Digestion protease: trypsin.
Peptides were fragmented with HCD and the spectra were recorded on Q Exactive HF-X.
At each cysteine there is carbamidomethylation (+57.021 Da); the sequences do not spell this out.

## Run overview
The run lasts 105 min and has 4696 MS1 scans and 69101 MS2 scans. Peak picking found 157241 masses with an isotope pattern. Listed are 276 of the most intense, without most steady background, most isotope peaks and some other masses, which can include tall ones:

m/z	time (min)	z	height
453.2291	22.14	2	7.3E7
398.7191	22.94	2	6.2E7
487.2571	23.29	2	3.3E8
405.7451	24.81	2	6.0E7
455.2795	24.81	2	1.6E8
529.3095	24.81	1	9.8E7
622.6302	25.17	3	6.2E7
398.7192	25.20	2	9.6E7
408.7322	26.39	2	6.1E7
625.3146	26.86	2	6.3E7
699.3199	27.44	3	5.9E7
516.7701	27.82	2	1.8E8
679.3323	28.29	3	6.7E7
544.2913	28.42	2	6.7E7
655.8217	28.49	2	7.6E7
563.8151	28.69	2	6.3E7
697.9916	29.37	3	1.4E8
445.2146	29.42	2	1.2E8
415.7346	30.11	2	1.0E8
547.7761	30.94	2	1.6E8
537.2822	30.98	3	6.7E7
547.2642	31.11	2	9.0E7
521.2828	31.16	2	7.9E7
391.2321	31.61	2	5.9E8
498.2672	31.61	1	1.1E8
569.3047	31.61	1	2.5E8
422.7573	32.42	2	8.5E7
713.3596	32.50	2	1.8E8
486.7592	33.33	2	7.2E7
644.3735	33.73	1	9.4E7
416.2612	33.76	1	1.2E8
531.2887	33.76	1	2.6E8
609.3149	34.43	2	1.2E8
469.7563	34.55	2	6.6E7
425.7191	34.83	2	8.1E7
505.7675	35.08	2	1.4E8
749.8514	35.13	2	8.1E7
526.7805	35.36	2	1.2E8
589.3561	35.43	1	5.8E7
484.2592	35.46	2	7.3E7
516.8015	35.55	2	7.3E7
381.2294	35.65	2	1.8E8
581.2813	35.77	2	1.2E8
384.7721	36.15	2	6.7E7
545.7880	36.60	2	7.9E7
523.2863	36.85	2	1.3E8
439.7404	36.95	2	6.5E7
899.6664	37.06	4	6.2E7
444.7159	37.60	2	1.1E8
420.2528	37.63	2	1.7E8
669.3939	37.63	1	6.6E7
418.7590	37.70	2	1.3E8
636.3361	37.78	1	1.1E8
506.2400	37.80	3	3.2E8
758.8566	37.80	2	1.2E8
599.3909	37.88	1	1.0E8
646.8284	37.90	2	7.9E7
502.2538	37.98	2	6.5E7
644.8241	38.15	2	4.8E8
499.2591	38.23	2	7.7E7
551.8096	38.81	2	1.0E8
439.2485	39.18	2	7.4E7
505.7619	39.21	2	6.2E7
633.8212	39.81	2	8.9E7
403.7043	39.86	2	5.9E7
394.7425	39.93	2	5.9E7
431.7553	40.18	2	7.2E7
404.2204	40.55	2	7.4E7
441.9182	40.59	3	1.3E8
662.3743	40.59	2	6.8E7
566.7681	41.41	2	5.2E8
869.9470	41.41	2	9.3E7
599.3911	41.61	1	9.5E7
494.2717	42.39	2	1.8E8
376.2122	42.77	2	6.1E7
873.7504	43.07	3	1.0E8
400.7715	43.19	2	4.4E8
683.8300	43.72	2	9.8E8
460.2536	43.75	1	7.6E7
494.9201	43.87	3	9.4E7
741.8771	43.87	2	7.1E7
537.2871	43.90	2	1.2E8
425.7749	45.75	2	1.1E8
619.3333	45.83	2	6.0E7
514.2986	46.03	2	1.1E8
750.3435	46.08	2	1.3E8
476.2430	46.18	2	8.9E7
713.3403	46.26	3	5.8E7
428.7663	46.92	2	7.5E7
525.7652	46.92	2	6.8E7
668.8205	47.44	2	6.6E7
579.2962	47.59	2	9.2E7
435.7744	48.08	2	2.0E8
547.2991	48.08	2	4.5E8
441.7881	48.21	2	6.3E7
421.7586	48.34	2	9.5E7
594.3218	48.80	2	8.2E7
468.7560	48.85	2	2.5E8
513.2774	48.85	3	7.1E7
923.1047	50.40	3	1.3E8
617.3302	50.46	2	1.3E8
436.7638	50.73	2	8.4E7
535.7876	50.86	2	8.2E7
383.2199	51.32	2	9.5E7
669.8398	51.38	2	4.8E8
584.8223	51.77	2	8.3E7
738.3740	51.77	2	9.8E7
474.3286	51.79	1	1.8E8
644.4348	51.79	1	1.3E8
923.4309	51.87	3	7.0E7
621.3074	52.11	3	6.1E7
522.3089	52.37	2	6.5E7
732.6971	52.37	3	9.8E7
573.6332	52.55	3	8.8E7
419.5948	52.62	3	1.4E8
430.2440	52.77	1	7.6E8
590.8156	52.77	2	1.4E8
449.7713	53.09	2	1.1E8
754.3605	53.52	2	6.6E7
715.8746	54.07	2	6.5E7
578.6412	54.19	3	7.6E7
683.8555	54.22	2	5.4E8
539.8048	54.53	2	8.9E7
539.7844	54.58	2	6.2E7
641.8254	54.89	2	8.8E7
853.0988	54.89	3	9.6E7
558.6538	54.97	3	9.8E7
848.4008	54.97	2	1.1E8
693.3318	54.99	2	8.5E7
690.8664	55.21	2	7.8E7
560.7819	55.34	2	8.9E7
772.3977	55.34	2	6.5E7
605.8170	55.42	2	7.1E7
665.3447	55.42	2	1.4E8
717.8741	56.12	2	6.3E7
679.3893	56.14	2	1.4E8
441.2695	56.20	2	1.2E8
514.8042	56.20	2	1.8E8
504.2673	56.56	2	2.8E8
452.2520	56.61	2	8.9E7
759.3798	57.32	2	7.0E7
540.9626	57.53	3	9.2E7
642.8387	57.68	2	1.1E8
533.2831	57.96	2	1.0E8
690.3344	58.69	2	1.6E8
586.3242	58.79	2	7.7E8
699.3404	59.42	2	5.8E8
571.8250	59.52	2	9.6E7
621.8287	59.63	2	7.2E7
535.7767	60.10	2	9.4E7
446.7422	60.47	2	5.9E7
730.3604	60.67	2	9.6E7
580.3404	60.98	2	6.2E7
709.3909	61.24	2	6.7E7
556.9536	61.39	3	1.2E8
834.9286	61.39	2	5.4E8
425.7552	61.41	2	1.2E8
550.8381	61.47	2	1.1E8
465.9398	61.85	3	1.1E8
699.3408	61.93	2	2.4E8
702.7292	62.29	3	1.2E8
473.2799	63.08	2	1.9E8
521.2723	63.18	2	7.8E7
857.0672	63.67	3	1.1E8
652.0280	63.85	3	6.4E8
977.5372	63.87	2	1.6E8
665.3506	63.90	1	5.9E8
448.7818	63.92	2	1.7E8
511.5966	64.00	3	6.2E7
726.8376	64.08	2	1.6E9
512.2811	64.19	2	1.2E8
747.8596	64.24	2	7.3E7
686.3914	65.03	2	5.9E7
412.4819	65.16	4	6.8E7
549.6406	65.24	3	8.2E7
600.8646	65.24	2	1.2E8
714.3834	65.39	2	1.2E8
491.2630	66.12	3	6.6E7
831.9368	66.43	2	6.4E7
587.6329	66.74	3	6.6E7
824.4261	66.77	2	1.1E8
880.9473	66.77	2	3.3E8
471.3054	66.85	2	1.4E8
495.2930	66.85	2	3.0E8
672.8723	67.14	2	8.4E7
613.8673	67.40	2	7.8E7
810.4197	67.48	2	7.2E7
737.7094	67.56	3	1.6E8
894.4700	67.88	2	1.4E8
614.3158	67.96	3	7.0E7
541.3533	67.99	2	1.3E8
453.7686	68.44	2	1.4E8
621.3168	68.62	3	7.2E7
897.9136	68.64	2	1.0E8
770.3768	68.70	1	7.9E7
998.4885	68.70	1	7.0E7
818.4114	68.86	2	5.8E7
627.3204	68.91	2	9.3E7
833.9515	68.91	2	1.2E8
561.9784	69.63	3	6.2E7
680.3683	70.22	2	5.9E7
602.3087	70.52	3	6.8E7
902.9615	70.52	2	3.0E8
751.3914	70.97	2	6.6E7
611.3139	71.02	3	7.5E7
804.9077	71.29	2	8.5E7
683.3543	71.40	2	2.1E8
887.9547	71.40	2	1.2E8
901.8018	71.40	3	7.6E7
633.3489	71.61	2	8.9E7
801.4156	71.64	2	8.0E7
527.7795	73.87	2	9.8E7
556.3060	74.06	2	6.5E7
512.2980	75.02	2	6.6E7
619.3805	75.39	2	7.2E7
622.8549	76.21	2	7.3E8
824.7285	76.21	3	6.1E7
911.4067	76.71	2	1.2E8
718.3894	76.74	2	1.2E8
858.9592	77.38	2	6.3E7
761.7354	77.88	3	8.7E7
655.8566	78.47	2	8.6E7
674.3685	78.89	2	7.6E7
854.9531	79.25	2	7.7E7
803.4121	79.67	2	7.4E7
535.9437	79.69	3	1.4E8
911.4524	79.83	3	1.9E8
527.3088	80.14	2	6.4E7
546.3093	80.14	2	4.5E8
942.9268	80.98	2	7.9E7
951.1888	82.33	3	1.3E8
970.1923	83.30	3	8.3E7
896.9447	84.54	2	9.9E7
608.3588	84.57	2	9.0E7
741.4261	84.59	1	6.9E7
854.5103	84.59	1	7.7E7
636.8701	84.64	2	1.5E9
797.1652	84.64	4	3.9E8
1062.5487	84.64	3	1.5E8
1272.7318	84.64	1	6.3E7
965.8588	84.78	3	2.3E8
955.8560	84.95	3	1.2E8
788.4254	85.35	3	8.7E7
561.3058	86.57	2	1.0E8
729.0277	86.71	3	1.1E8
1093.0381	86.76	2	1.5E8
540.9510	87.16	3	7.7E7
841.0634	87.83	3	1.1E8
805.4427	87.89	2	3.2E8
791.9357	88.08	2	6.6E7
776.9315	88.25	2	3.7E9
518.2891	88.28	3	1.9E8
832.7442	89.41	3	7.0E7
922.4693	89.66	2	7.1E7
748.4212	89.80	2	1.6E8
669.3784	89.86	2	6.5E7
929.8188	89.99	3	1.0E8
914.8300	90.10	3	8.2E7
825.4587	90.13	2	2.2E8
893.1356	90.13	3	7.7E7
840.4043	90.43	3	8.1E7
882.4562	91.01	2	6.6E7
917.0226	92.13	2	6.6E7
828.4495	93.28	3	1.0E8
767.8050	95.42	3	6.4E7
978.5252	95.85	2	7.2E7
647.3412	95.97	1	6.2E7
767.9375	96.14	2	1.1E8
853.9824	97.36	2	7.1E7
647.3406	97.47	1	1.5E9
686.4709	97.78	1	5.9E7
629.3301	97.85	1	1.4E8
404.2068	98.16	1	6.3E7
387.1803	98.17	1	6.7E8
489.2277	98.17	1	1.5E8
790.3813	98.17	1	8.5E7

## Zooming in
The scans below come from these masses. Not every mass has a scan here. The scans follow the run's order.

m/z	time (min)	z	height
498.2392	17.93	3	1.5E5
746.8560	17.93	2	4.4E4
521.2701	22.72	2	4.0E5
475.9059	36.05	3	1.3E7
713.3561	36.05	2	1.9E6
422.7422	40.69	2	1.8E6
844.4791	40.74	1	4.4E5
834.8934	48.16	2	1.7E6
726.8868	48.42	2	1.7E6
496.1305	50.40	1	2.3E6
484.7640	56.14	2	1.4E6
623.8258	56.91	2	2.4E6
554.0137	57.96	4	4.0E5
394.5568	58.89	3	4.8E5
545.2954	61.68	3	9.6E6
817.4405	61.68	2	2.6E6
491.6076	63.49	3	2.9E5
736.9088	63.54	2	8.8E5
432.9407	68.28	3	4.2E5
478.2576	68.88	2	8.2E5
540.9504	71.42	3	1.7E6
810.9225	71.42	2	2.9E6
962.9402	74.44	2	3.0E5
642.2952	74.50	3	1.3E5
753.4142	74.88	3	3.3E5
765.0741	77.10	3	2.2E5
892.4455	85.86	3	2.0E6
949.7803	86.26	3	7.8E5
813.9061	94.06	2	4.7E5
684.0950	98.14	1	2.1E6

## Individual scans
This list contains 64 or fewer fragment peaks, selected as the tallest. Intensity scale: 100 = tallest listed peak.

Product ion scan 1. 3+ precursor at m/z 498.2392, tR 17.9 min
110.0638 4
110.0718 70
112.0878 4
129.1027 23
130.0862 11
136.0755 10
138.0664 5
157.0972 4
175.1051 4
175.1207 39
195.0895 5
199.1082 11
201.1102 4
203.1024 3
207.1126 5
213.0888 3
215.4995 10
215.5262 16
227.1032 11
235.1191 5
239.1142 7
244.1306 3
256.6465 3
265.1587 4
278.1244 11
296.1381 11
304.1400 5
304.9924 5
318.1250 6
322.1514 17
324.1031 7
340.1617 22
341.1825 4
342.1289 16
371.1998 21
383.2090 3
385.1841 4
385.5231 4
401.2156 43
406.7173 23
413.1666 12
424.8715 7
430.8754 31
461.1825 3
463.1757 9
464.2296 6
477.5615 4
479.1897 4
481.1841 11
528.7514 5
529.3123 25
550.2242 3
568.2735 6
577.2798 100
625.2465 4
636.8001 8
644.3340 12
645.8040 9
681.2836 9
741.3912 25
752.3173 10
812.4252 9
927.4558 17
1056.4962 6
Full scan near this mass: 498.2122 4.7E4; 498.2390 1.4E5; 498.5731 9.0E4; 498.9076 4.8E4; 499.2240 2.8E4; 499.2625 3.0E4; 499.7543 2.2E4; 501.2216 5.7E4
Ion assignments: 175.1207 is y1+ +R | 401.2156 is y3+ +PE | 201.1102 is y3++ | 529.3123 is y4+ +K | 265.1587 is y4++ | 644.3340 is y5+ +D | 741.3912 is y6+ +P | 371.1998 is y6++ | 812.4252 is y7+ +A | 406.7173 is y7++ | 927.4558 is y8+ +D | 464.2296 is y8++ | 1056.4962 is y9+ +E | 528.7514 is y9++ | 577.2798 is y10++ +P | 645.8040 is y11++ +H | 430.8754 is y11+++ | 203.1024 is b2+ +TT | 340.1617 is b3+ +H | 681.2836 is b6+ +PED | 752.3173 is b7+ +A | 383.2090 is y3-H2O+ | 256.6465 is y4-NH3++ | 568.2735 is y10-H2O++ | 636.8001 is y11-H2O++ | 322.1514 is b3-H2O+ | 175.1051 is a2+ | 199.1082 is int PE-CO | 213.0888 is int PD | 227.1032 is int PE | 235.1191 is int HP | 239.1142 is int TH | 244.1306 is int DK | 341.1825 is int PDK | 342.1289 is int PED | 413.1666 is int PEDA | 479.1897 is int HPED | 625.2465 is int PEDAPD | 110.0718 is immonium H | 112.0878 is immonium R-NH3
Call: TTHPEDAPDKPER, probability 99%

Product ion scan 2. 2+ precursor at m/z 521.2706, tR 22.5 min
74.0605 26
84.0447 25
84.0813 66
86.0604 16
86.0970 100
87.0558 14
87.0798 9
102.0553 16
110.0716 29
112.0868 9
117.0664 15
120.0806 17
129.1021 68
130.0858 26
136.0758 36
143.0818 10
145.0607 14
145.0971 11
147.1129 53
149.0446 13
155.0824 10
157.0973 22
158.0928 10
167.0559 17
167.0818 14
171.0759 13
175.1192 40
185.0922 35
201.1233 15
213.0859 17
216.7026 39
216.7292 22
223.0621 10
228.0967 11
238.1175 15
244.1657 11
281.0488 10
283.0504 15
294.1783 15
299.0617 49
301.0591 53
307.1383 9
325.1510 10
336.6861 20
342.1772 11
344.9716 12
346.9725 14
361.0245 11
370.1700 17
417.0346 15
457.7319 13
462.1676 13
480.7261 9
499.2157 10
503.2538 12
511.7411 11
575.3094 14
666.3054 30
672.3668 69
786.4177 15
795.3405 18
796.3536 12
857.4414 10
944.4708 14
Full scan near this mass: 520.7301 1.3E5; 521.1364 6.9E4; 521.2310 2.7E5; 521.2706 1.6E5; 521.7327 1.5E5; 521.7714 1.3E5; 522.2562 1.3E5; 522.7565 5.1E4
Ion assignments: 175.1192 is y1+ +R | 575.3094 is y5+ | 672.3668 is y6+ +P | 336.6861 is y6++ | 786.4177 is y7+ +N | 857.4414 is y8+ +A | 944.4708 is y9+ +S | 185.0922 is b2+ +PS | 370.1700 is b4+ +AN | 158.0928 is y1-NH3+ | 167.0818 is b2-H2O+ | 238.1175 is b3-H2O+ | 157.0973 is a2+ | 342.1772 is a4+ | 74.0605 is immonium T | 87.0558 is immonium N | 112.0868 is immonium R-NH3
Call: PSANPPTTTR, probability 99%

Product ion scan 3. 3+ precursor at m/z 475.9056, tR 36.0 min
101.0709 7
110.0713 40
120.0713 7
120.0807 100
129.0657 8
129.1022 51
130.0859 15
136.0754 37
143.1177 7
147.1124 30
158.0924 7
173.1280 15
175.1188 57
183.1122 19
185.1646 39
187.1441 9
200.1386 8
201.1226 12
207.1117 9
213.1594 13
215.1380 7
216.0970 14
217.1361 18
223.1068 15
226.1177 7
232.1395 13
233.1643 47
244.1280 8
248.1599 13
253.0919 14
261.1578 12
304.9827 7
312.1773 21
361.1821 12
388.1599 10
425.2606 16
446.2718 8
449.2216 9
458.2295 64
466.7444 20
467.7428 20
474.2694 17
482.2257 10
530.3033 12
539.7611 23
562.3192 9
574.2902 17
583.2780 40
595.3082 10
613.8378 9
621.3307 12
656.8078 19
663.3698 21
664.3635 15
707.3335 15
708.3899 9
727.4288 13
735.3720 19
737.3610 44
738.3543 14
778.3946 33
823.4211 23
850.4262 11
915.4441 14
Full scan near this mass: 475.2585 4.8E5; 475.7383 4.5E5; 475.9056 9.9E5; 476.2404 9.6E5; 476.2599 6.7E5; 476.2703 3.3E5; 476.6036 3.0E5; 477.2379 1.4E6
Ion assignments: 175.1188 is y1+ +R | 312.1773 is y2+ +H | 425.2606 is y3+ +I | 562.3192 is y4+ +H | 663.3698 is y5+ +T | 778.3946 is y6+ +D | 915.4441 is y7+ +H | 458.2295 is y7++ | 539.7611 is y8++ +Y | 583.2780 is y9++ +S | 656.8078 is y10++ +F | 261.1578 is b2+ +LF | 158.0924 is y1-NH3+ | 449.2216 is y7-H2O++ | 233.1643 is a2+ | 253.0919 is int HD | 388.1599 is int SYH | 110.0713 is immonium H | 120.0807 is immonium F | 136.0754 is immonium Y
Call: LFSYHDTHIHR, probability 99%

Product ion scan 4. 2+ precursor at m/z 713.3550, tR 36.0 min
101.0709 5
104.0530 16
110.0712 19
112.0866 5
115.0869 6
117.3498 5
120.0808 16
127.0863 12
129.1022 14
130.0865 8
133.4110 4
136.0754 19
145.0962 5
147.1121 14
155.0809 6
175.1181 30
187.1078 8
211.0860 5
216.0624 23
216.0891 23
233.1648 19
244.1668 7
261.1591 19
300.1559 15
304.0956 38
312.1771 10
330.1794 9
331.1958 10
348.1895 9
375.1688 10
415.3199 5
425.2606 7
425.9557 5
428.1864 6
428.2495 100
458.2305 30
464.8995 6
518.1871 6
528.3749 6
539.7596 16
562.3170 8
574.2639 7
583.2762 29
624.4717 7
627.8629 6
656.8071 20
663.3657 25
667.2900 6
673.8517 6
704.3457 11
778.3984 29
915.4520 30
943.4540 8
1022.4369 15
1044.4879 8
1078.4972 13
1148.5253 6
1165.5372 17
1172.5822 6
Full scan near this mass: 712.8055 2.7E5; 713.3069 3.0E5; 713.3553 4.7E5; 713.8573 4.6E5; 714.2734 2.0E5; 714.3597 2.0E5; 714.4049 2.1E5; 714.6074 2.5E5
Same neutral mass as scan 3, at another charge and at about the same time. The peaks in common include scan 3's y4+, y5+, y6+, y7+, y7++, y8++, y9++ and y10++.
Ion assignments: 175.1181 is y1+ +R | 312.1771 is y2+ +H | 425.2606 is y3+ +I | 562.3170 is y4+ +H | 663.3657 is y5+ +T | 778.3984 is y6+ +D | 915.4520 is y7+ +H | 458.2305 is y7++ | 539.7596 is y8++ +Y | 1165.5372 is y9+ +S | 583.2762 is y9++ | 656.8071 is y10++ +F | 261.1591 is b2+ +LF | 348.1895 is b3+ +S | 1148.5253 is y9-NH3+ | 574.2639 is y9-H2O++ | 330.1794 is b3-H2O+ | 233.1648 is a2+ | 704.3457 is p-H2O++ | 110.0712 is immonium H | 112.0866 is immonium R-NH3 | 120.0808 is immonium F | 136.0754 is immonium Y
Call: LFSYHDTHIHR, probability 99%

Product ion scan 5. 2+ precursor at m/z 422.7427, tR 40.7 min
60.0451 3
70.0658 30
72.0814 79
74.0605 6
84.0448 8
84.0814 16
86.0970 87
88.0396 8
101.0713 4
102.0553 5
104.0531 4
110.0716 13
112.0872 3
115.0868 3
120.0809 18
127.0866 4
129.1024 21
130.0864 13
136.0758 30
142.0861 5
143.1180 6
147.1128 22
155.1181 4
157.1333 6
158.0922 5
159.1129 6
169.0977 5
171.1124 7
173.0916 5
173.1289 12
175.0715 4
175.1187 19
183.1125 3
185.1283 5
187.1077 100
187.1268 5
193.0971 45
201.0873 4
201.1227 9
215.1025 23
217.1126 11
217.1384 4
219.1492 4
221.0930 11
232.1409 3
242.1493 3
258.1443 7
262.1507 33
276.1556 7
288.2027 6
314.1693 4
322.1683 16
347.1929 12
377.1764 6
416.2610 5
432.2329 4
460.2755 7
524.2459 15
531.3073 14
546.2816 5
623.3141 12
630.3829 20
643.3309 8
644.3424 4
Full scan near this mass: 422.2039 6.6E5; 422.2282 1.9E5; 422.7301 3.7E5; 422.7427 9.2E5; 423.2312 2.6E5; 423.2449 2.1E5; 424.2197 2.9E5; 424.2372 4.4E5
Ion assignments: 147.1128 is y1+ +K | 276.1556 is y2+ +E | 347.1929 is y3+ +A | 460.2755 is y4+ +I | 531.3073 is y5+ +A | 630.3829 is y6+ +V | 215.1025 is b2+ +DV | 314.1693 is b3+ +V | 129.1024 is y1-H2O+ | 130.0864 is y1-NH3+ | 258.1443 is y2-H2O+ | 88.0396 is a1+ | 187.1077 is a2+ | 143.1180 is int VA-CO | 157.1333 is int AI-CO | 171.1124 is int VA | 173.0916 is int AE-CO | 185.1283 is int AI | 201.0873 is int AE | 72.0814 is immonium V | 84.0448 is immonium E-H2O | 84.0814 is immonium K-NH3 | 86.0970 is immonium L/I | 102.0553 is immonium E
Call: DVVAIAEK, probability 99%

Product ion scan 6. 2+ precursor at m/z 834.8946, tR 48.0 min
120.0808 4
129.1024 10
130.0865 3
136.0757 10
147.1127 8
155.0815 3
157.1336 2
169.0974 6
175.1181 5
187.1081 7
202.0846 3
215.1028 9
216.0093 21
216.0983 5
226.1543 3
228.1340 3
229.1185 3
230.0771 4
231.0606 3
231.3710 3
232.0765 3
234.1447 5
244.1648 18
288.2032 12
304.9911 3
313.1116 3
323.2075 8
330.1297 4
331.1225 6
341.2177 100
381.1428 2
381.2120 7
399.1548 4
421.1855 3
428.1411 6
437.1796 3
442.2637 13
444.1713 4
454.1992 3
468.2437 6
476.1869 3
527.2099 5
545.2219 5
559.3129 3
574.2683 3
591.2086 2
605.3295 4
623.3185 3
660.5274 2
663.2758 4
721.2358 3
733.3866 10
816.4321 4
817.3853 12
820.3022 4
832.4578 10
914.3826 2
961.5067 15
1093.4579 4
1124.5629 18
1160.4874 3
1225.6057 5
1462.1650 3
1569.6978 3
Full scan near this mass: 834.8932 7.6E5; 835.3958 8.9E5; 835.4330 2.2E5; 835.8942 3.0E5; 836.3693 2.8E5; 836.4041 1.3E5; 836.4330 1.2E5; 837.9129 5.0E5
Ion assignments: 147.1127 is y1+ +K | 244.1648 is y2+ +P | 341.2177 is y3+ +P | 442.2637 is y4+ +T | 605.3295 is y5+ +Y | 733.3866 is y6+ +Q | 832.4578 is y7+ +V | 961.5067 is y8+ +E | 1124.5629 is y9+ +Y | 1225.6057 is y10+ +T | 1569.6978 is y13+ +DDN | 215.1028 is b2+ +VD | 330.1297 is b3+ +D | 444.1713 is b4+ +N | 545.2219 is b5+ +T | 129.1024 is y1-H2O+ | 130.0865 is y1-NH3+ | 226.1543 is y2-H2O+ | 323.2075 is y3-H2O+ | 527.2099 is b5-H2O+ | 820.3022 is b7-NH3+ | 187.1081 is a2+ | 216.0983 is int NT | 228.1340 is int VQ | 229.1185 is int EV | 230.0771 is int DN | 231.0606 is int DD | 313.1116 is int DNT-H2O | 331.1225 is int DNT | 136.0757 is immonium Y
Call: VDDNTYEVQYTPPK, probability 99%

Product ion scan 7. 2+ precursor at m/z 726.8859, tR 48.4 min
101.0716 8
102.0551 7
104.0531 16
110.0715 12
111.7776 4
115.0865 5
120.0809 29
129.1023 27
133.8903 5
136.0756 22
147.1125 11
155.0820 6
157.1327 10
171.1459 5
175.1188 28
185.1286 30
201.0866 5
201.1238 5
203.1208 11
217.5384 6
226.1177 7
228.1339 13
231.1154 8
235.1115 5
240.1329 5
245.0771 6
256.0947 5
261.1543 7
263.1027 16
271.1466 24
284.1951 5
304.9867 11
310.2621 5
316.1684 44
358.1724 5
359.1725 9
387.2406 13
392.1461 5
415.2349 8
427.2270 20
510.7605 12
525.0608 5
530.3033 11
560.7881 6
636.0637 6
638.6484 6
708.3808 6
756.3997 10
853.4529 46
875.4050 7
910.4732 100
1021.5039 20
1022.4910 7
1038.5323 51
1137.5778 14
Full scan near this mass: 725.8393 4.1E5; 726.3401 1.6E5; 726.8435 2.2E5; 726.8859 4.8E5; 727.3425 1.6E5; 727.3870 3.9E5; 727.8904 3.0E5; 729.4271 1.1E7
Ion assignments: 175.1188 is y1+ +R | 530.3033 is y4+ +QVQ | 756.3997 is y6+ +PE | 853.4529 is y7+ +P | 427.2270 is y7++ | 910.4732 is y8+ +G | 1038.5323 is y9+ +Q | 185.1286 is b2+ +IA | 316.1684 is b3+ +M | 415.2349 is b4+ +V | 1021.5039 is y9-NH3+ | 510.7605 is y9-H2O++ | 560.7881 is y10-NH3++ | 157.1327 is a2+ | 387.2406 is a4+ | 155.0820 is int GP | 203.1208 is int MV-CO | 228.1339 is int VQ | 231.1154 is int MV | 359.1725 is int MVQ | 101.0716 is immonium Q | 102.0551 is immonium E | 104.0531 is immonium M
Call: IAMVQGPPEQVQR, probability 99%

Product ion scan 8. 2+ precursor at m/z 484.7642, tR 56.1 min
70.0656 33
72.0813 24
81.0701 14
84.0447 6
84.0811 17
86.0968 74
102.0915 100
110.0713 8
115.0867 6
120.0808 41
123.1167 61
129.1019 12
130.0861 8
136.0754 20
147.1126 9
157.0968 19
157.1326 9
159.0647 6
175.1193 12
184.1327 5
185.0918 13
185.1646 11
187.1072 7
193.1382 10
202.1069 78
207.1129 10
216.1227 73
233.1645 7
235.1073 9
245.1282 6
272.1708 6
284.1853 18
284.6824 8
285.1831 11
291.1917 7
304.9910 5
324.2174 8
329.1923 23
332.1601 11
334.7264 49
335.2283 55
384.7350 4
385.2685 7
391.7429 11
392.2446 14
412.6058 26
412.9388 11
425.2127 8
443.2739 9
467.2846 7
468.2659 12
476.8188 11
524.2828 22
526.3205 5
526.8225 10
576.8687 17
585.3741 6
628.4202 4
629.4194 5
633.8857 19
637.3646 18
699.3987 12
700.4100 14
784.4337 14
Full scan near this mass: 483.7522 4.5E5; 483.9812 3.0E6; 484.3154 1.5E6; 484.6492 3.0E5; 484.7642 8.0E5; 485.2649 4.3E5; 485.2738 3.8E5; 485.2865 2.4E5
Ion assignments: 175.1193 is y1+ +R | 425.2127 is y3+ +SY | 524.2828 is y4+ +V | 637.3646 is y5+ +I | 784.4337 is y6+ +F | 185.0918 is b2+ +SP | 332.1601 is b3+ +F | 157.0968 is a2+ | 70.0656 is immonium P | 72.0813 is immonium V | 86.0968 is immonium L/I | 120.0808 is immonium F | 136.0754 is immonium Y
Call: SPFIVSYR, probability 99%

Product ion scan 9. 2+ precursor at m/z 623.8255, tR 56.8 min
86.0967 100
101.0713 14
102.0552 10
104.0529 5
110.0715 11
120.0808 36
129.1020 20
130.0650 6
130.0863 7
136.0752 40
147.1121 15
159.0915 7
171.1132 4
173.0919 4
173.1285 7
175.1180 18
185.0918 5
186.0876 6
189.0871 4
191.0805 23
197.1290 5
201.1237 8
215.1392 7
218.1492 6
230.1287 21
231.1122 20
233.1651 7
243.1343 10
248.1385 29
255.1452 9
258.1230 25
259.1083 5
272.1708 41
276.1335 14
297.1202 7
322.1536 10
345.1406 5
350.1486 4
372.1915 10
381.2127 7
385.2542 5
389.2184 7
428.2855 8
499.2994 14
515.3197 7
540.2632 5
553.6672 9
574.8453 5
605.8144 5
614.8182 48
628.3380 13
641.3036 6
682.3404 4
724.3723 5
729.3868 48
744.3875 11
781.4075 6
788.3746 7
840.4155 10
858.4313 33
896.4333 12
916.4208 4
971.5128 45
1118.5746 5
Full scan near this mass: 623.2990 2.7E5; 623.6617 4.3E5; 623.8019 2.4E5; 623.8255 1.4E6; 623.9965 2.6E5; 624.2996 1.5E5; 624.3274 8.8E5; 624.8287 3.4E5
Ion assignments: 175.1180 is y1+ +R | 272.1708 is y2+ +P | 385.2542 is y3+ +L | 499.2994 is y4+ +N | 628.3380 is y5+ +E | 729.3868 is y6+ +T | 858.4313 is y7+ +E | 971.5128 is y8+ +L | 1118.5746 is y9+ +F | 276.1335 is b2+ +QF | 389.2184 is b3+ +L | 255.1452 is y2-NH3+ | 840.4155 is y7-H2O+ | 258.1230 is b2-H2O+ | 259.1083 is b2-NH3+ | 372.1915 is b3-NH3+ | 101.0713 is a1+ | 248.1385 is a2+ | 614.8182 is p-H2O++ | 215.1392 is int LE-CO | 243.1343 is int LE | 345.1406 is int TEN | 86.0967 is immonium L/I | 102.0552 is immonium E | 120.0808 is immonium F
Call: QFLETENLPR, probability 99%
Further peaks fit a co-eluting peptide: YWDVTAEYAK, charge 2, m/z 623.29; its peaks: 147.1121 is y1+ | 218.1492 is y2+ | 350.1486 is b2+ | 381.2127 is y3+ | 682.3404 is y6+ | 781.4075 is y7+ | 896.4333 is y8+

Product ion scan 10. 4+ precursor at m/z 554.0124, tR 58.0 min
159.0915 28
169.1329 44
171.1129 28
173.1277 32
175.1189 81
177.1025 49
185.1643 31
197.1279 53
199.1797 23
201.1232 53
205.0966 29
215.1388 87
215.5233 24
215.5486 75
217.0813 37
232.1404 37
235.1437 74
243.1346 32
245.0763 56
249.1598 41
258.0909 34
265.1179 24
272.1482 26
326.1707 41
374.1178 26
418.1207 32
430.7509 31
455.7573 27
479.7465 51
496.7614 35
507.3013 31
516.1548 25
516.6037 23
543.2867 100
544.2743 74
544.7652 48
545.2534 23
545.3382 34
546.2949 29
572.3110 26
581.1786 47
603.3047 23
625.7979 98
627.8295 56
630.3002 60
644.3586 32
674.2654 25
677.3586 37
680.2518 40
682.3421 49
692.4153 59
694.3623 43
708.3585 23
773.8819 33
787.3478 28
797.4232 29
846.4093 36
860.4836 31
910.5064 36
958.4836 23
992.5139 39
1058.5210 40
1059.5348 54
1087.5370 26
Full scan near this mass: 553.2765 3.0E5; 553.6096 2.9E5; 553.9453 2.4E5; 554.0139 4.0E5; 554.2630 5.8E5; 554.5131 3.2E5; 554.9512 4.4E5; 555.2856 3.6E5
Ion assignments: 507.3013 is y4+ | 644.3586 is y5+ +H | 958.4836 is y8+ +GEQ | 479.7465 is y8++ | 1087.5370 is y9+ +E | 544.2743 is y9++ | 625.7979 is y10++ +Y | 682.3421 is y11++ +L | 171.1129 is b2+ +GI
Call: GIPCCYVLYEGEQHGFRK, probability 90%

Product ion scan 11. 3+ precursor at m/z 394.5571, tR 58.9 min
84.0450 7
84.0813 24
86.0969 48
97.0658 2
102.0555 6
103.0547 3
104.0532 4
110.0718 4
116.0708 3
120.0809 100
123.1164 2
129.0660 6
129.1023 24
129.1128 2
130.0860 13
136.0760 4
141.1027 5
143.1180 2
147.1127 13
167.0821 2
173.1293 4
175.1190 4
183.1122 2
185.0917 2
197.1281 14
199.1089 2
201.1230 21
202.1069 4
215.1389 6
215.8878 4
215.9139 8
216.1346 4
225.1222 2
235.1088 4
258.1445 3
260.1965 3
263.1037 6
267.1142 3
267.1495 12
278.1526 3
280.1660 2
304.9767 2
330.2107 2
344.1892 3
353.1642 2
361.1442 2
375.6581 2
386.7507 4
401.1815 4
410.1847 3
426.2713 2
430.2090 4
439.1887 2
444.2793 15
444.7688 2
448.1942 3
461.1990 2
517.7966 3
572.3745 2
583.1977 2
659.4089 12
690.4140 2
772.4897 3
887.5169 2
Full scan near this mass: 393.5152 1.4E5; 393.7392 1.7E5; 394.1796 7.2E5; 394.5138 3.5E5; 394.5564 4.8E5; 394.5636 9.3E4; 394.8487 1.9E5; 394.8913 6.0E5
Ion assignments: 147.1127 is y1+ +K | 260.1965 is y2+ +I | 444.2793 is y4+ +PS | 572.3745 is y5+ +K | 659.4089 is y6+ +S | 330.2107 is y6++ | 772.4897 is y7+ +I | 386.7507 is y7++ | 887.5169 is y8+ +D | 517.7966 is y9++ +F | 129.1023 is y1-H2O+ | 130.0860 is y1-NH3+ | 426.2713 is y4-H2O+ | 267.1495 is a2+ | 167.0821 is int PS-H2O | 173.1293 is int IS-CO | 183.1122 is int IS-H2O | 185.0917 is int PS | 201.1230 is int IS | 216.1346 is int SK | 235.1088 is int FD-CO | 263.1037 is int FD | 84.0813 is immonium K-NH3 | 86.0969 is immonium L/I | 120.0809 is immonium F
Call: FFDISKPSIK, probability 99%

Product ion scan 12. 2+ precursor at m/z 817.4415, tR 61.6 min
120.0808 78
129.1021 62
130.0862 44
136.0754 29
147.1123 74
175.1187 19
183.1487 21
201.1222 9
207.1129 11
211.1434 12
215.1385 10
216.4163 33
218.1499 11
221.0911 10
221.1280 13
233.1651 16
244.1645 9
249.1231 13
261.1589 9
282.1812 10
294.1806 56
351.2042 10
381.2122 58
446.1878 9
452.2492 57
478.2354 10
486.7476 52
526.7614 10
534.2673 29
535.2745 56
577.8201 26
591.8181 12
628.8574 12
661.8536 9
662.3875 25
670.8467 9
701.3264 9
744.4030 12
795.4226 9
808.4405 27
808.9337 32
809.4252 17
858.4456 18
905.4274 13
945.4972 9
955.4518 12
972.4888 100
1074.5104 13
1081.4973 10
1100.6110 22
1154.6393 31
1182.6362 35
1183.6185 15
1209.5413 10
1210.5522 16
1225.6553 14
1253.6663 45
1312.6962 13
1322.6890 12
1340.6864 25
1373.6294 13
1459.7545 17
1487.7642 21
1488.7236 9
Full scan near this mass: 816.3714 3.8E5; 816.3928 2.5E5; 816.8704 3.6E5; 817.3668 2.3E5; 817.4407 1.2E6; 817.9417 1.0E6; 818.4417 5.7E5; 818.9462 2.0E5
Ion assignments: 147.1123 is y1+ +K | 294.1806 is y2+ +F | 381.2122 is y3+ +S | 452.2492 is y4+ +A | 662.3875 is y6+ +PI | 1100.6110 is y10+ | 628.8574 is y11++ +R | 249.1231 is b2+ +FT | 534.2673 is b4+ +ER | 744.4030 is b6+ +PL | 858.4456 is b7+ +N | 972.4888 is b8+ +N | 486.7476 is b8++ | 535.2745 is b9++ +P | 1182.6362 is b10+ +I | 591.8181 is b10++ | 1253.6663 is b11+ +A | 1340.6864 is b12+ +S | 670.8467 is b12++ | 1487.7642 is b13+ +F | 129.1021 is y1-H2O+ | 130.0862 is y1-NH3+ | 478.2354 is b8-NH3++ | 526.7614 is b9-NH3++ | 1322.6890 is b12-H2O+ | 221.1280 is a2+ | 1312.6962 is a12+ | 808.4405 is p-H2O++ | 183.1487 is int PL-CO | 211.1434 is int PL | 282.1812 is int PIA | 120.0808 is immonium F
Call: FTERPLNNPIASFK, probability 99%

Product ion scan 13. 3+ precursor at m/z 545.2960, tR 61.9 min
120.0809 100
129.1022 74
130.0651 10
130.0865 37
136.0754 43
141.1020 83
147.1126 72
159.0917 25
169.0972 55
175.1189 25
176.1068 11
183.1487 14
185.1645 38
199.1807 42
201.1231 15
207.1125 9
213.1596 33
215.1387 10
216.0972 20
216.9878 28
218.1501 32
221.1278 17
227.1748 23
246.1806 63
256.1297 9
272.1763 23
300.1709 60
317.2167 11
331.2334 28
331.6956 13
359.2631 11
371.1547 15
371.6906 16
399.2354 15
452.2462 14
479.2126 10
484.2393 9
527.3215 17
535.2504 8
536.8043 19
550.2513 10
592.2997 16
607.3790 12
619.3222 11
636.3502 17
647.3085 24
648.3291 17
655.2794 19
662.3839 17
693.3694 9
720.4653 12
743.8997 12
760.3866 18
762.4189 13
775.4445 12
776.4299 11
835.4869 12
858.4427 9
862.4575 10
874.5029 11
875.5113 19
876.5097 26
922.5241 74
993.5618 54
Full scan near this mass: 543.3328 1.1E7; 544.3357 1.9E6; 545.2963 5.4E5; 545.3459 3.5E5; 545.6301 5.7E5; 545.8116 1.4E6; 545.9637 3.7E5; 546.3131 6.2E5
Same neutral mass as scan 12, in a different charge state and at about the same time. Shared peaks include scan 12's b7+, y1+, y4+ and y6+.
Ion assignments: 147.1126 is y1+ +K | 452.2462 is y4+ +ASF | 662.3839 is y6+ +PI | 331.6956 is y6++ | 776.4299 is y7+ +N | 693.3694 is y12++ | 743.8997 is y13++ +T | 858.4427 is b7+ | 129.1022 is y1-H2O+ | 130.0865 is y1-NH3+ | 221.1278 is a2+ | 120.0809 is immonium F
Call: FTERPLNNPIASFK, probability 90%

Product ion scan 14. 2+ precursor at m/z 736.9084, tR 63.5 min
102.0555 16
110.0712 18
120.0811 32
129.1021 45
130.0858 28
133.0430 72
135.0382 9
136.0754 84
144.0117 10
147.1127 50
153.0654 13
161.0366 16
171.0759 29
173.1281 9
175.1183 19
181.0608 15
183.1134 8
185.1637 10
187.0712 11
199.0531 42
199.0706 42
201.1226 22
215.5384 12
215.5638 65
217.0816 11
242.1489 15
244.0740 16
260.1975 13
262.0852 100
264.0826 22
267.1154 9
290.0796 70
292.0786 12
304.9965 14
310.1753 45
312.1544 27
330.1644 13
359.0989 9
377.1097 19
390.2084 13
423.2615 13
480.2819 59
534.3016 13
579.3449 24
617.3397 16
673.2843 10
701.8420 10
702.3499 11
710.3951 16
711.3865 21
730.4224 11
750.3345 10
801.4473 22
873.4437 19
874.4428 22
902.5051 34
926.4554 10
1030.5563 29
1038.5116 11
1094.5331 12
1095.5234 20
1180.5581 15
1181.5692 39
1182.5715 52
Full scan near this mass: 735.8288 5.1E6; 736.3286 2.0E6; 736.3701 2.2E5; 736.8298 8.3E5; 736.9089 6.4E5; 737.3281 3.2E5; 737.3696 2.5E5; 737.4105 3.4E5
Ion assignments: 175.1183 is y1+ +R | 390.2084 is y3+ +SQ | 617.3397 is y5+ +NI | 730.4224 is y6+ +L | 801.4473 is y7+ +A | 902.5051 is y8+ +T | 1030.5563 is y9+ +Q | 201.1226 is b2+ +IS | 330.1644 is b3+ +E | 183.1134 is b2-H2O+ | 312.1544 is b3-H2O+ | 173.1281 is a2+ | 102.0555 is immonium E
Call: ISELQTALNISQR, probability 90%

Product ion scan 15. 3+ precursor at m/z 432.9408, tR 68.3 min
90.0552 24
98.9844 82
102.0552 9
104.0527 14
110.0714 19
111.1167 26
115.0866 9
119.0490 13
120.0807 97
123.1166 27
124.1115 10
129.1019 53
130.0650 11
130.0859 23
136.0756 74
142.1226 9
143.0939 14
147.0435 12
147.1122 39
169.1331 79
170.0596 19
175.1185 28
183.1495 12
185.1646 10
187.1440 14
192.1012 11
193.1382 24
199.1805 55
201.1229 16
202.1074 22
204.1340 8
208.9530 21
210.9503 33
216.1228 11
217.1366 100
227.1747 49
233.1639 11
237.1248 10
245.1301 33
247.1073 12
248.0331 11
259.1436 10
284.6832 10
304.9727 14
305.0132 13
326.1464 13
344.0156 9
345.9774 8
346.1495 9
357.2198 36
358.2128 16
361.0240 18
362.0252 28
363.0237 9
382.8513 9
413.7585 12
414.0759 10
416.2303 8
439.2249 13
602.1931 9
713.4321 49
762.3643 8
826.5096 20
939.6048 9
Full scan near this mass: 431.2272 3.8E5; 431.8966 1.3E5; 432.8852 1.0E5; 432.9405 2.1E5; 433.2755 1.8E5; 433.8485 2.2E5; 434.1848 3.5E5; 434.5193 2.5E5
Ion assignments: 147.1122 is y1+ +K | 713.4321 is y6+ | 357.2198 is y6++ | 826.5096 is y7+ +L | 413.7585 is y7++ | 939.6048 is y8+ +L | 245.1301 is b2+ +LM | 358.2128 is b3+ +I | 129.1019 is y1-H2O+ | 130.0859 is y1-NH3+ | 217.1366 is a2+ | 326.1464 is int PNN | 439.2249 is int LPNN | 104.0527 is immonium M
Call: LMILLPNNIKK, probability 99%

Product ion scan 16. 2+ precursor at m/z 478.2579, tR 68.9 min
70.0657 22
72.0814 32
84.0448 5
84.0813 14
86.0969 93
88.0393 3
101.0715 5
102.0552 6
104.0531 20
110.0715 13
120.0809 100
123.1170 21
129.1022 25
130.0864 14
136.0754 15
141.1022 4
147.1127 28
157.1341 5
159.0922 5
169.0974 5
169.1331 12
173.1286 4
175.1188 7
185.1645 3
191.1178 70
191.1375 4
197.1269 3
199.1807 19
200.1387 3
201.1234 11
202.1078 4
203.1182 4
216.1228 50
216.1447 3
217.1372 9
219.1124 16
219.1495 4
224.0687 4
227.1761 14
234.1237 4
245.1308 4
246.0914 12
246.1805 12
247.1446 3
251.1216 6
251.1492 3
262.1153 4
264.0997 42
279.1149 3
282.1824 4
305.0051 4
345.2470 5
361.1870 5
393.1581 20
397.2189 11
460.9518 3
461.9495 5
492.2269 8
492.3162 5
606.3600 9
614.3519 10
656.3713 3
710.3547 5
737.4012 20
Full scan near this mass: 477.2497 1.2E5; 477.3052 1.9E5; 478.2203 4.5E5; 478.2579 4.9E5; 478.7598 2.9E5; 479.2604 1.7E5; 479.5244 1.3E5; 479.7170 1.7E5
Ion assignments: 147.1127 is y1+ +K | 246.1805 is y2+ +V | 345.2470 is y3+ +V | 492.3162 is y4+ +F | 606.3600 is y5+ +N | 737.4012 is y6+ +M | 219.1124 is b2+ +AF | 129.1022 is y1-H2O+ | 130.0864 is y1-NH3+ | 191.1178 is a2+ | 361.1870 is int NFV | 393.1581 is int FMN | 492.2269 is int MNFV | 72.0814 is immonium V | 84.0813 is immonium K-NH3 | 104.0531 is immonium M | 120.0809 is immonium F
Call: AFMNFVVK, probability 99%

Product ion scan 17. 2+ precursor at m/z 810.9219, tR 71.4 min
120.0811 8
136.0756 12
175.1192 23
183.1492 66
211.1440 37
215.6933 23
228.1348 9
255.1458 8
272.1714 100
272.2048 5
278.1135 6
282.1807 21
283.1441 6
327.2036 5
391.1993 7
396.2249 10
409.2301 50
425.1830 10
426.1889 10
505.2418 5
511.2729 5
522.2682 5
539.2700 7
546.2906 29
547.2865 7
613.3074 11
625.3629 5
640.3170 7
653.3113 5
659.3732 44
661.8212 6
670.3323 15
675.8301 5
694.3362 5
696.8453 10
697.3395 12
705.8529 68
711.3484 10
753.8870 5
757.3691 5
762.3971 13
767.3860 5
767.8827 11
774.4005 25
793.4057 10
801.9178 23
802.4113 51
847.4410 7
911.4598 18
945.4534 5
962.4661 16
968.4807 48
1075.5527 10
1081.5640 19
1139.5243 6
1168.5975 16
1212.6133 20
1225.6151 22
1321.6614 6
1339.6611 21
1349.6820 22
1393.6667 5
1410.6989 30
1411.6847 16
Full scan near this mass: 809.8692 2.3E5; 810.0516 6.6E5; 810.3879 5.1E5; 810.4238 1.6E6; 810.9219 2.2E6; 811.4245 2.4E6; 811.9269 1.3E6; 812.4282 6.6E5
Ion assignments: 175.1192 is y1+ +R | 272.1714 is y2+ +P | 409.2301 is y3+ +H | 546.2906 is y4+ +H | 659.3732 is y5+ +I | 774.4005 is y6+ +D | 911.4598 is y7+ +H | 968.4807 is y8+ +G | 1081.5640 is y9+ +L | 1168.5975 is y10+ +S | 1225.6151 is y11+ +G | 613.3074 is y11++ | 1339.6611 is y12+ +N | 670.3323 is y12++ | 1410.6989 is y13+ +A | 705.8529 is y13++ | 762.3971 is y14++ +I | 211.1440 is b2+ +PI | 282.1807 is b3+ +A | 396.2249 is b4+ +N | 847.4410 is b9+ | 962.4661 is b10+ +D | 1075.5527 is b11+ +I | 1212.6133 is b12+ +H | 1349.6820 is b13+ +H | 255.1458 is y2-NH3+ | 757.3691 is y6-NH3+ | 1321.6614 is y12-H2O+ | 661.8212 is y12-NH3++ | 1393.6667 is y13-NH3+ | 696.8453 is y13-H2O++ | 697.3395 is y13-NH3++ | 753.8870 is y14-NH3++ | 522.2682 is b6-H2O+ | 183.1492 is a2+ | 801.9178 is p-H2O++ | 802.4113 is p-NH3++
Call: PIANGSLGHDIHHPR, probability 99%

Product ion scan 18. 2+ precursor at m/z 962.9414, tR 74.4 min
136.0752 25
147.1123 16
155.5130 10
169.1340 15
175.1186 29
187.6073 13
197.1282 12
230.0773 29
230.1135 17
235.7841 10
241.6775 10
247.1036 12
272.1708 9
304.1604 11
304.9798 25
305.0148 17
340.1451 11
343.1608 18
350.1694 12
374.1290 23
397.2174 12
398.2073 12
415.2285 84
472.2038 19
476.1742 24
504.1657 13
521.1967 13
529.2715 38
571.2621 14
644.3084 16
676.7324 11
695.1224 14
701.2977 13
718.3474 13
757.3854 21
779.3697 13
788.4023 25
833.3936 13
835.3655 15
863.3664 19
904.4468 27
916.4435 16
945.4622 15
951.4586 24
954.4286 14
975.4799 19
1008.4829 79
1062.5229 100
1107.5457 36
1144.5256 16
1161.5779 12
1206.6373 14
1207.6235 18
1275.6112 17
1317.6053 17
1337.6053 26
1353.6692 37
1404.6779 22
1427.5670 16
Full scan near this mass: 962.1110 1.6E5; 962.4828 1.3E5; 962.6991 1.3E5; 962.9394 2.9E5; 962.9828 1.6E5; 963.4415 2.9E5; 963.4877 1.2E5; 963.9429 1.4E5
Ion assignments: 147.1123 is y1+ +K | 415.2285 is y4+ +PGN | 529.2715 is y5+ +N | 644.3084 is y6+ +D | 757.3854 is y7+ +L | 904.4468 is y8+ +F | 975.4799 is y9+ +A | 1062.5229 is y10+ +S | 1161.5779 is y11+ +V | 1275.6112 is y12+ +N | 1404.6779 is y13+ +E | 374.1290 is b4+ | 521.1967 is b5+ +F | 863.3664 is b8+ +ENV | 397.2174 is y4-H2O+ | 398.2073 is y4-NH3+ | 504.1657 is b5-NH3+ | 954.4286 is p-NH3++ | 343.1608 is int ENV
Call: SGNDFENVSAFLDNPGNK, probability 99%

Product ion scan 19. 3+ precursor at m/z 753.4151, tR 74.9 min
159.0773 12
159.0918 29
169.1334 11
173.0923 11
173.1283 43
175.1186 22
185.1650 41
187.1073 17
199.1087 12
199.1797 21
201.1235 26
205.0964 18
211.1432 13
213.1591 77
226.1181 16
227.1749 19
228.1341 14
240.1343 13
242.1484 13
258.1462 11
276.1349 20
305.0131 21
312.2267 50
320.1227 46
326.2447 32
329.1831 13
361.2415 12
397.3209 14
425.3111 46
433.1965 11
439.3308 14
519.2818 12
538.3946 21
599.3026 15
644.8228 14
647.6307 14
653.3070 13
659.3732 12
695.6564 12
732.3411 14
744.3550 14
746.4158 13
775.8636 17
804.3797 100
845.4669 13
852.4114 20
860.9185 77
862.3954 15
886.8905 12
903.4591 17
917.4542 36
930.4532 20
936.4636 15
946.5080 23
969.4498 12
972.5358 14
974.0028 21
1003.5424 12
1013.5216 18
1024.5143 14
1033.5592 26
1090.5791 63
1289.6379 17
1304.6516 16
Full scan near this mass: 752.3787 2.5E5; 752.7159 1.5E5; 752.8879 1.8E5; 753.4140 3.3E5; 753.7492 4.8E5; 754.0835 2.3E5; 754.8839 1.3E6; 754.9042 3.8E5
Ion assignments: 361.2415 is y3+ +TIK | 972.5358 is y9+ | 1289.6379 is y12+ +SDD | 732.3411 is y14++ +SS | 775.8636 is y15++ +S | 804.3797 is y16++ +G | 860.9185 is y17++ +L | 917.4542 is y18++ +I | 974.0028 is y19++ +L | 213.1591 is b2+ +VL | 312.2267 is b3+ +V | 425.3111 is b4+ +L | 538.3946 is b5+ +I | 852.4114 is y17-NH3++ | 185.1650 is a2+ | 240.1343 is int LGS-H2O | 258.1462 is int LGS | 326.2447 is int LVL
Call: VLVLILGSSSSDDVRGPSDTIK, probability 90%

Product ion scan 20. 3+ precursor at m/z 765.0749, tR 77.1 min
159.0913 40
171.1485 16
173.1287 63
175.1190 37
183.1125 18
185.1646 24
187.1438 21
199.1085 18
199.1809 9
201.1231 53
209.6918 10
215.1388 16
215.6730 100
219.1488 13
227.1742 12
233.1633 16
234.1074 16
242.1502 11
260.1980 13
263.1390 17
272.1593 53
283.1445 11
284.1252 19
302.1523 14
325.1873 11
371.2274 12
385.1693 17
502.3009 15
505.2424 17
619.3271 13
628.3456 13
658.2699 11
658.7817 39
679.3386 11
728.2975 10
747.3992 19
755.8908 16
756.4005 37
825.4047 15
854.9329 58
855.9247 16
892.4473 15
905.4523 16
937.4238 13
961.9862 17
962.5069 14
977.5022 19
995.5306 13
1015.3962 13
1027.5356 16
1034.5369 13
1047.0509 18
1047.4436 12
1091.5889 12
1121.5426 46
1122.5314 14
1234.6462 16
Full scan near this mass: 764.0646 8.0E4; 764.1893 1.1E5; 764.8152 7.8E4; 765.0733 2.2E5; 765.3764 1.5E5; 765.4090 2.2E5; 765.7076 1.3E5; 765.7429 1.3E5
Ion assignments: 1034.5369 is y9+ | 1121.5426 is y10+ +S | 1234.6462 is y11+ +I | 755.8908 is y13++ +EF | 854.9329 is y15++ +PT | 905.4523 is y16++ +T | 961.9862 is y17++ +L | 1047.0509 is y19++ +AV | 201.1231 is b2+ +SL | 272.1593 is b3+ +A | 371.2274 is b4+ +V | 183.1125 is b2-H2O+ | 173.1287 is a2+
Call: SLAVLTPTEFISSSNDNTIRK, probability 90%

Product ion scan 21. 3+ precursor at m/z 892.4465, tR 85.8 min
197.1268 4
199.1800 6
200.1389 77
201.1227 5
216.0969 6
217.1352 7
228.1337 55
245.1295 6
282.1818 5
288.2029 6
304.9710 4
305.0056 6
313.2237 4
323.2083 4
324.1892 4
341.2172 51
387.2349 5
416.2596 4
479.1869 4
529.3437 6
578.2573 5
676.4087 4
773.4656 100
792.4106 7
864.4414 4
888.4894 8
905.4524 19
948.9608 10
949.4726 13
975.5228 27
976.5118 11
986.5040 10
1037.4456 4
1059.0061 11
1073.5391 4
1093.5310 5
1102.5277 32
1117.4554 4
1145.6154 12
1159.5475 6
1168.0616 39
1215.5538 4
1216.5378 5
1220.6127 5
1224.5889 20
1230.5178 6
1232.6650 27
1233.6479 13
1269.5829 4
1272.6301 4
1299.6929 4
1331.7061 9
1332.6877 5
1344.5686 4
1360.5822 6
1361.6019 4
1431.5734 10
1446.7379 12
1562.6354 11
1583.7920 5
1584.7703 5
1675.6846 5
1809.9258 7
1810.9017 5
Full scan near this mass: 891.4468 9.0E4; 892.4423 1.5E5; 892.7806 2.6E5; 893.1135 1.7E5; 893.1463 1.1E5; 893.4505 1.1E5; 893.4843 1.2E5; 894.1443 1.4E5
Ion assignments: 288.2029 is y2+ +IR | 416.2596 is y3+ +Q | 529.3437 is y4+ +L | 676.4087 is y5+ +F | 773.4656 is y6+ +P | 387.2349 is y6++ | 888.4894 is y7+ +D | 975.5228 is y8+ +S | 1145.6154 is y10+ +GI | 1232.6650 is y11+ +S | 1331.7061 is y12+ +V | 1446.7379 is y13+ +D | 1583.7920 is y14+ +H | 792.4106 is y14++ | 1809.9258 is y16+ +PE | 905.4524 is y16++ | 948.9608 is y17++ +S | 1059.0061 is y19++ +GY | 1102.5277 is y20++ +S | 1168.0616 is y21++ +M | 1224.5889 is y22++ +I | 228.1337 is b2+ +NL | 341.2172 is b3+ +I | 1344.5686 is b12+ | 1093.5310 is y20-H2O++ | 1159.5475 is y21-NH3++ | 1272.6301 is y23-NH3++ | 323.2083 is b3-H2O+ | 324.1892 is b3-NH3+ | 200.1389 is a2+ | 313.2237 is a3+ | 201.1227 is int IS | 217.1352 is int IM-CO | 245.1295 is int IM | 479.1869 is int PEHD | 578.2573 is int PEHDV
Call: NLIMSGYSPEHDVSGISDPFLQIR, probability 99%

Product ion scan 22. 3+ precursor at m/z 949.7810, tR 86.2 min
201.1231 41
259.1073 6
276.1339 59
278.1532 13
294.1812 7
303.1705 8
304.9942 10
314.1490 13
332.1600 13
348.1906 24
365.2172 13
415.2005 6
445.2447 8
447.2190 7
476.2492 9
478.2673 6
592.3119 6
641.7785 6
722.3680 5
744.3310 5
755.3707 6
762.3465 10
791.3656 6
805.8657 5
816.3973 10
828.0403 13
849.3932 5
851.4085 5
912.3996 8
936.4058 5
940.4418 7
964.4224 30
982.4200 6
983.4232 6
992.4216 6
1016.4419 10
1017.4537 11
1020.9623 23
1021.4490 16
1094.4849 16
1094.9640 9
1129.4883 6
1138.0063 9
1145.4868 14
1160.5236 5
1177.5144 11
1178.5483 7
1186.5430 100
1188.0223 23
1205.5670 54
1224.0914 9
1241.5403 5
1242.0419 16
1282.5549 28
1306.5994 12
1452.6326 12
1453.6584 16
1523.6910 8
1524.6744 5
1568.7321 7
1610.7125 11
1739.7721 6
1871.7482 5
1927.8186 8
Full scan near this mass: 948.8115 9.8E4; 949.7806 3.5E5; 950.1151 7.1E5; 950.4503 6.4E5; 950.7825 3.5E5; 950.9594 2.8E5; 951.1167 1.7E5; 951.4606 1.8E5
Ion assignments: 278.1532 is y2+ +MK | 478.2673 is y4+ +SI | 592.3119 is y5+ +N | 755.3707 is y6+ +Y | 1016.4419 is y8+ +TC | 1145.4868 is y9+ +E | 1282.5549 is y10+ +H | 641.7785 is y10++ | 1452.6326 is y12+ +GI | 1523.6910 is y13+ +A | 762.3465 is y13++ | 1610.7125 is y14+ +S | 805.8657 is y14++ | 1739.7721 is y15+ +E | 1927.8186 is y17+ +GM | 964.4224 is y17++ | 1020.9623 is y18++ +L | 1094.4849 is y19++ +F | 1138.0063 is y20++ +S | 1129.4883 is y20-NH3++ | 1306.5994 is b12-H2O+ | 314.1490 is int SIM-H2O | 332.1600 is int SIM | 348.1906 is int SFL | 1017.4537 is y8+ isotope
Call: ALFQP(ox)SFLGMESAGIHETCYNSIMK, probability 99%

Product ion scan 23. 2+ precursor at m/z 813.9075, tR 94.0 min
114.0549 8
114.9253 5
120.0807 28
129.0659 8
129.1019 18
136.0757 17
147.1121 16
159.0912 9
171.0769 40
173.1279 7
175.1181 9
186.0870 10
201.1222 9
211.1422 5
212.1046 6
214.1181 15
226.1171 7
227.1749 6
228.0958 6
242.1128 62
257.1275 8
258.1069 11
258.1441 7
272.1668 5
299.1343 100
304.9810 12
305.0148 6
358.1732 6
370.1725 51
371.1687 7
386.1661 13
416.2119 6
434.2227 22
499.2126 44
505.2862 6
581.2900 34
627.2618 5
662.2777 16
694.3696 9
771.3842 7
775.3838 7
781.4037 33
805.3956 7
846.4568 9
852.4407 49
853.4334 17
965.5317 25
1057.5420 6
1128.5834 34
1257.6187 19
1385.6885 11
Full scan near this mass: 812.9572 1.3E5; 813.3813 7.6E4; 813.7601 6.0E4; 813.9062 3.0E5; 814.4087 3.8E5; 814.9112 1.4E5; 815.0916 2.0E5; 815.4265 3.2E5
Ion assignments: 147.1121 is y1+ +K | 434.2227 is y4+ +GTE | 581.2900 is y5+ +F | 694.3696 is y6+ +I | 781.4037 is y7+ +S | 852.4407 is y8+ +A | 965.5317 is y9+ +L | 1128.5834 is y10+ +Y | 1257.6187 is y11+ +E | 1385.6885 is y13+ +GA | 114.0549 is b1+ +(ac)-A | 171.0769 is b2+ +G | 242.1128 is b3+ +A | 299.1343 is b4+ +G | 370.1725 is b5+ +A | 499.2126 is b6+ +E | 662.2777 is b7+ +Y | 129.1019 is y1-H2O+ | 258.1441 is y2-H2O+ | 416.2119 is y4-H2O+ | 214.1181 is a3+ | 805.3956 is p-NH3++ | 129.0659 is int GA | 173.1279 is int SI-CO | 186.0870 is int GAG | 201.1222 is int SI | 258.1069 is int GAE | 120.0807 is immonium F | 136.0757 is immonium Y
Call: (ac)-AGAGAEYLASIFGTEK, probability 99%

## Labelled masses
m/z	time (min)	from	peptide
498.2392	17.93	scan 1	TTHPEDAPDKPER
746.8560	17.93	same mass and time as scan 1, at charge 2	TTHPEDAPDKPER
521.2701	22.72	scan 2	PSANPPTTTR
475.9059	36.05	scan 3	LFSYHDTHIHR
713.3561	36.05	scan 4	LFSYHDTHIHR
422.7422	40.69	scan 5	DVVAIAEK
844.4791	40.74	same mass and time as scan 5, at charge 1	DVVAIAEK
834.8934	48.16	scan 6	VDDNTYEVQYTPPK
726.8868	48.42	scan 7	IAMVQGPPEQVQR
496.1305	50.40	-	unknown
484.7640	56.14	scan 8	SPFIVSYR
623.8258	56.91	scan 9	QFLETENLPR
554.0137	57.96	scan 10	GIPCCYVLYEGEQHGFRK
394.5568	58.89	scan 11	FFDISKPSIK
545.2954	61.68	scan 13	FTERPLNNPIASFK
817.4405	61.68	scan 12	FTERPLNNPIASFK
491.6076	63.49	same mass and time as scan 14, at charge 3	ISELQTALNISQR
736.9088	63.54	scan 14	ISELQTALNISQR
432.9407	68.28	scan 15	LMILLPNNIKK
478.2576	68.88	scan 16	AFMNFVVK
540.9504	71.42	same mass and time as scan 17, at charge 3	PIANGSLGHDIHHPR
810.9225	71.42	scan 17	PIANGSLGHDIHHPR
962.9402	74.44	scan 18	SGNDFENVSAFLDNPGNK
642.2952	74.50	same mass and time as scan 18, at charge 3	SGNDFENVSAFLDNPGNK
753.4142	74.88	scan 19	VLVLILGSSSSDDVRGPSDTIK
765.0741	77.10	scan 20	SLAVLTPTEFISSSNDNTIRK
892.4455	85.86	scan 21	NLIMSGYSPEHDVSGISDPFLQIR
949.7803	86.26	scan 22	ALFQP(ox)SFLGMESAGIHETCYNSIMK
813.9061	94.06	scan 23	(ac)-AGAGAEYLASIFGTEK
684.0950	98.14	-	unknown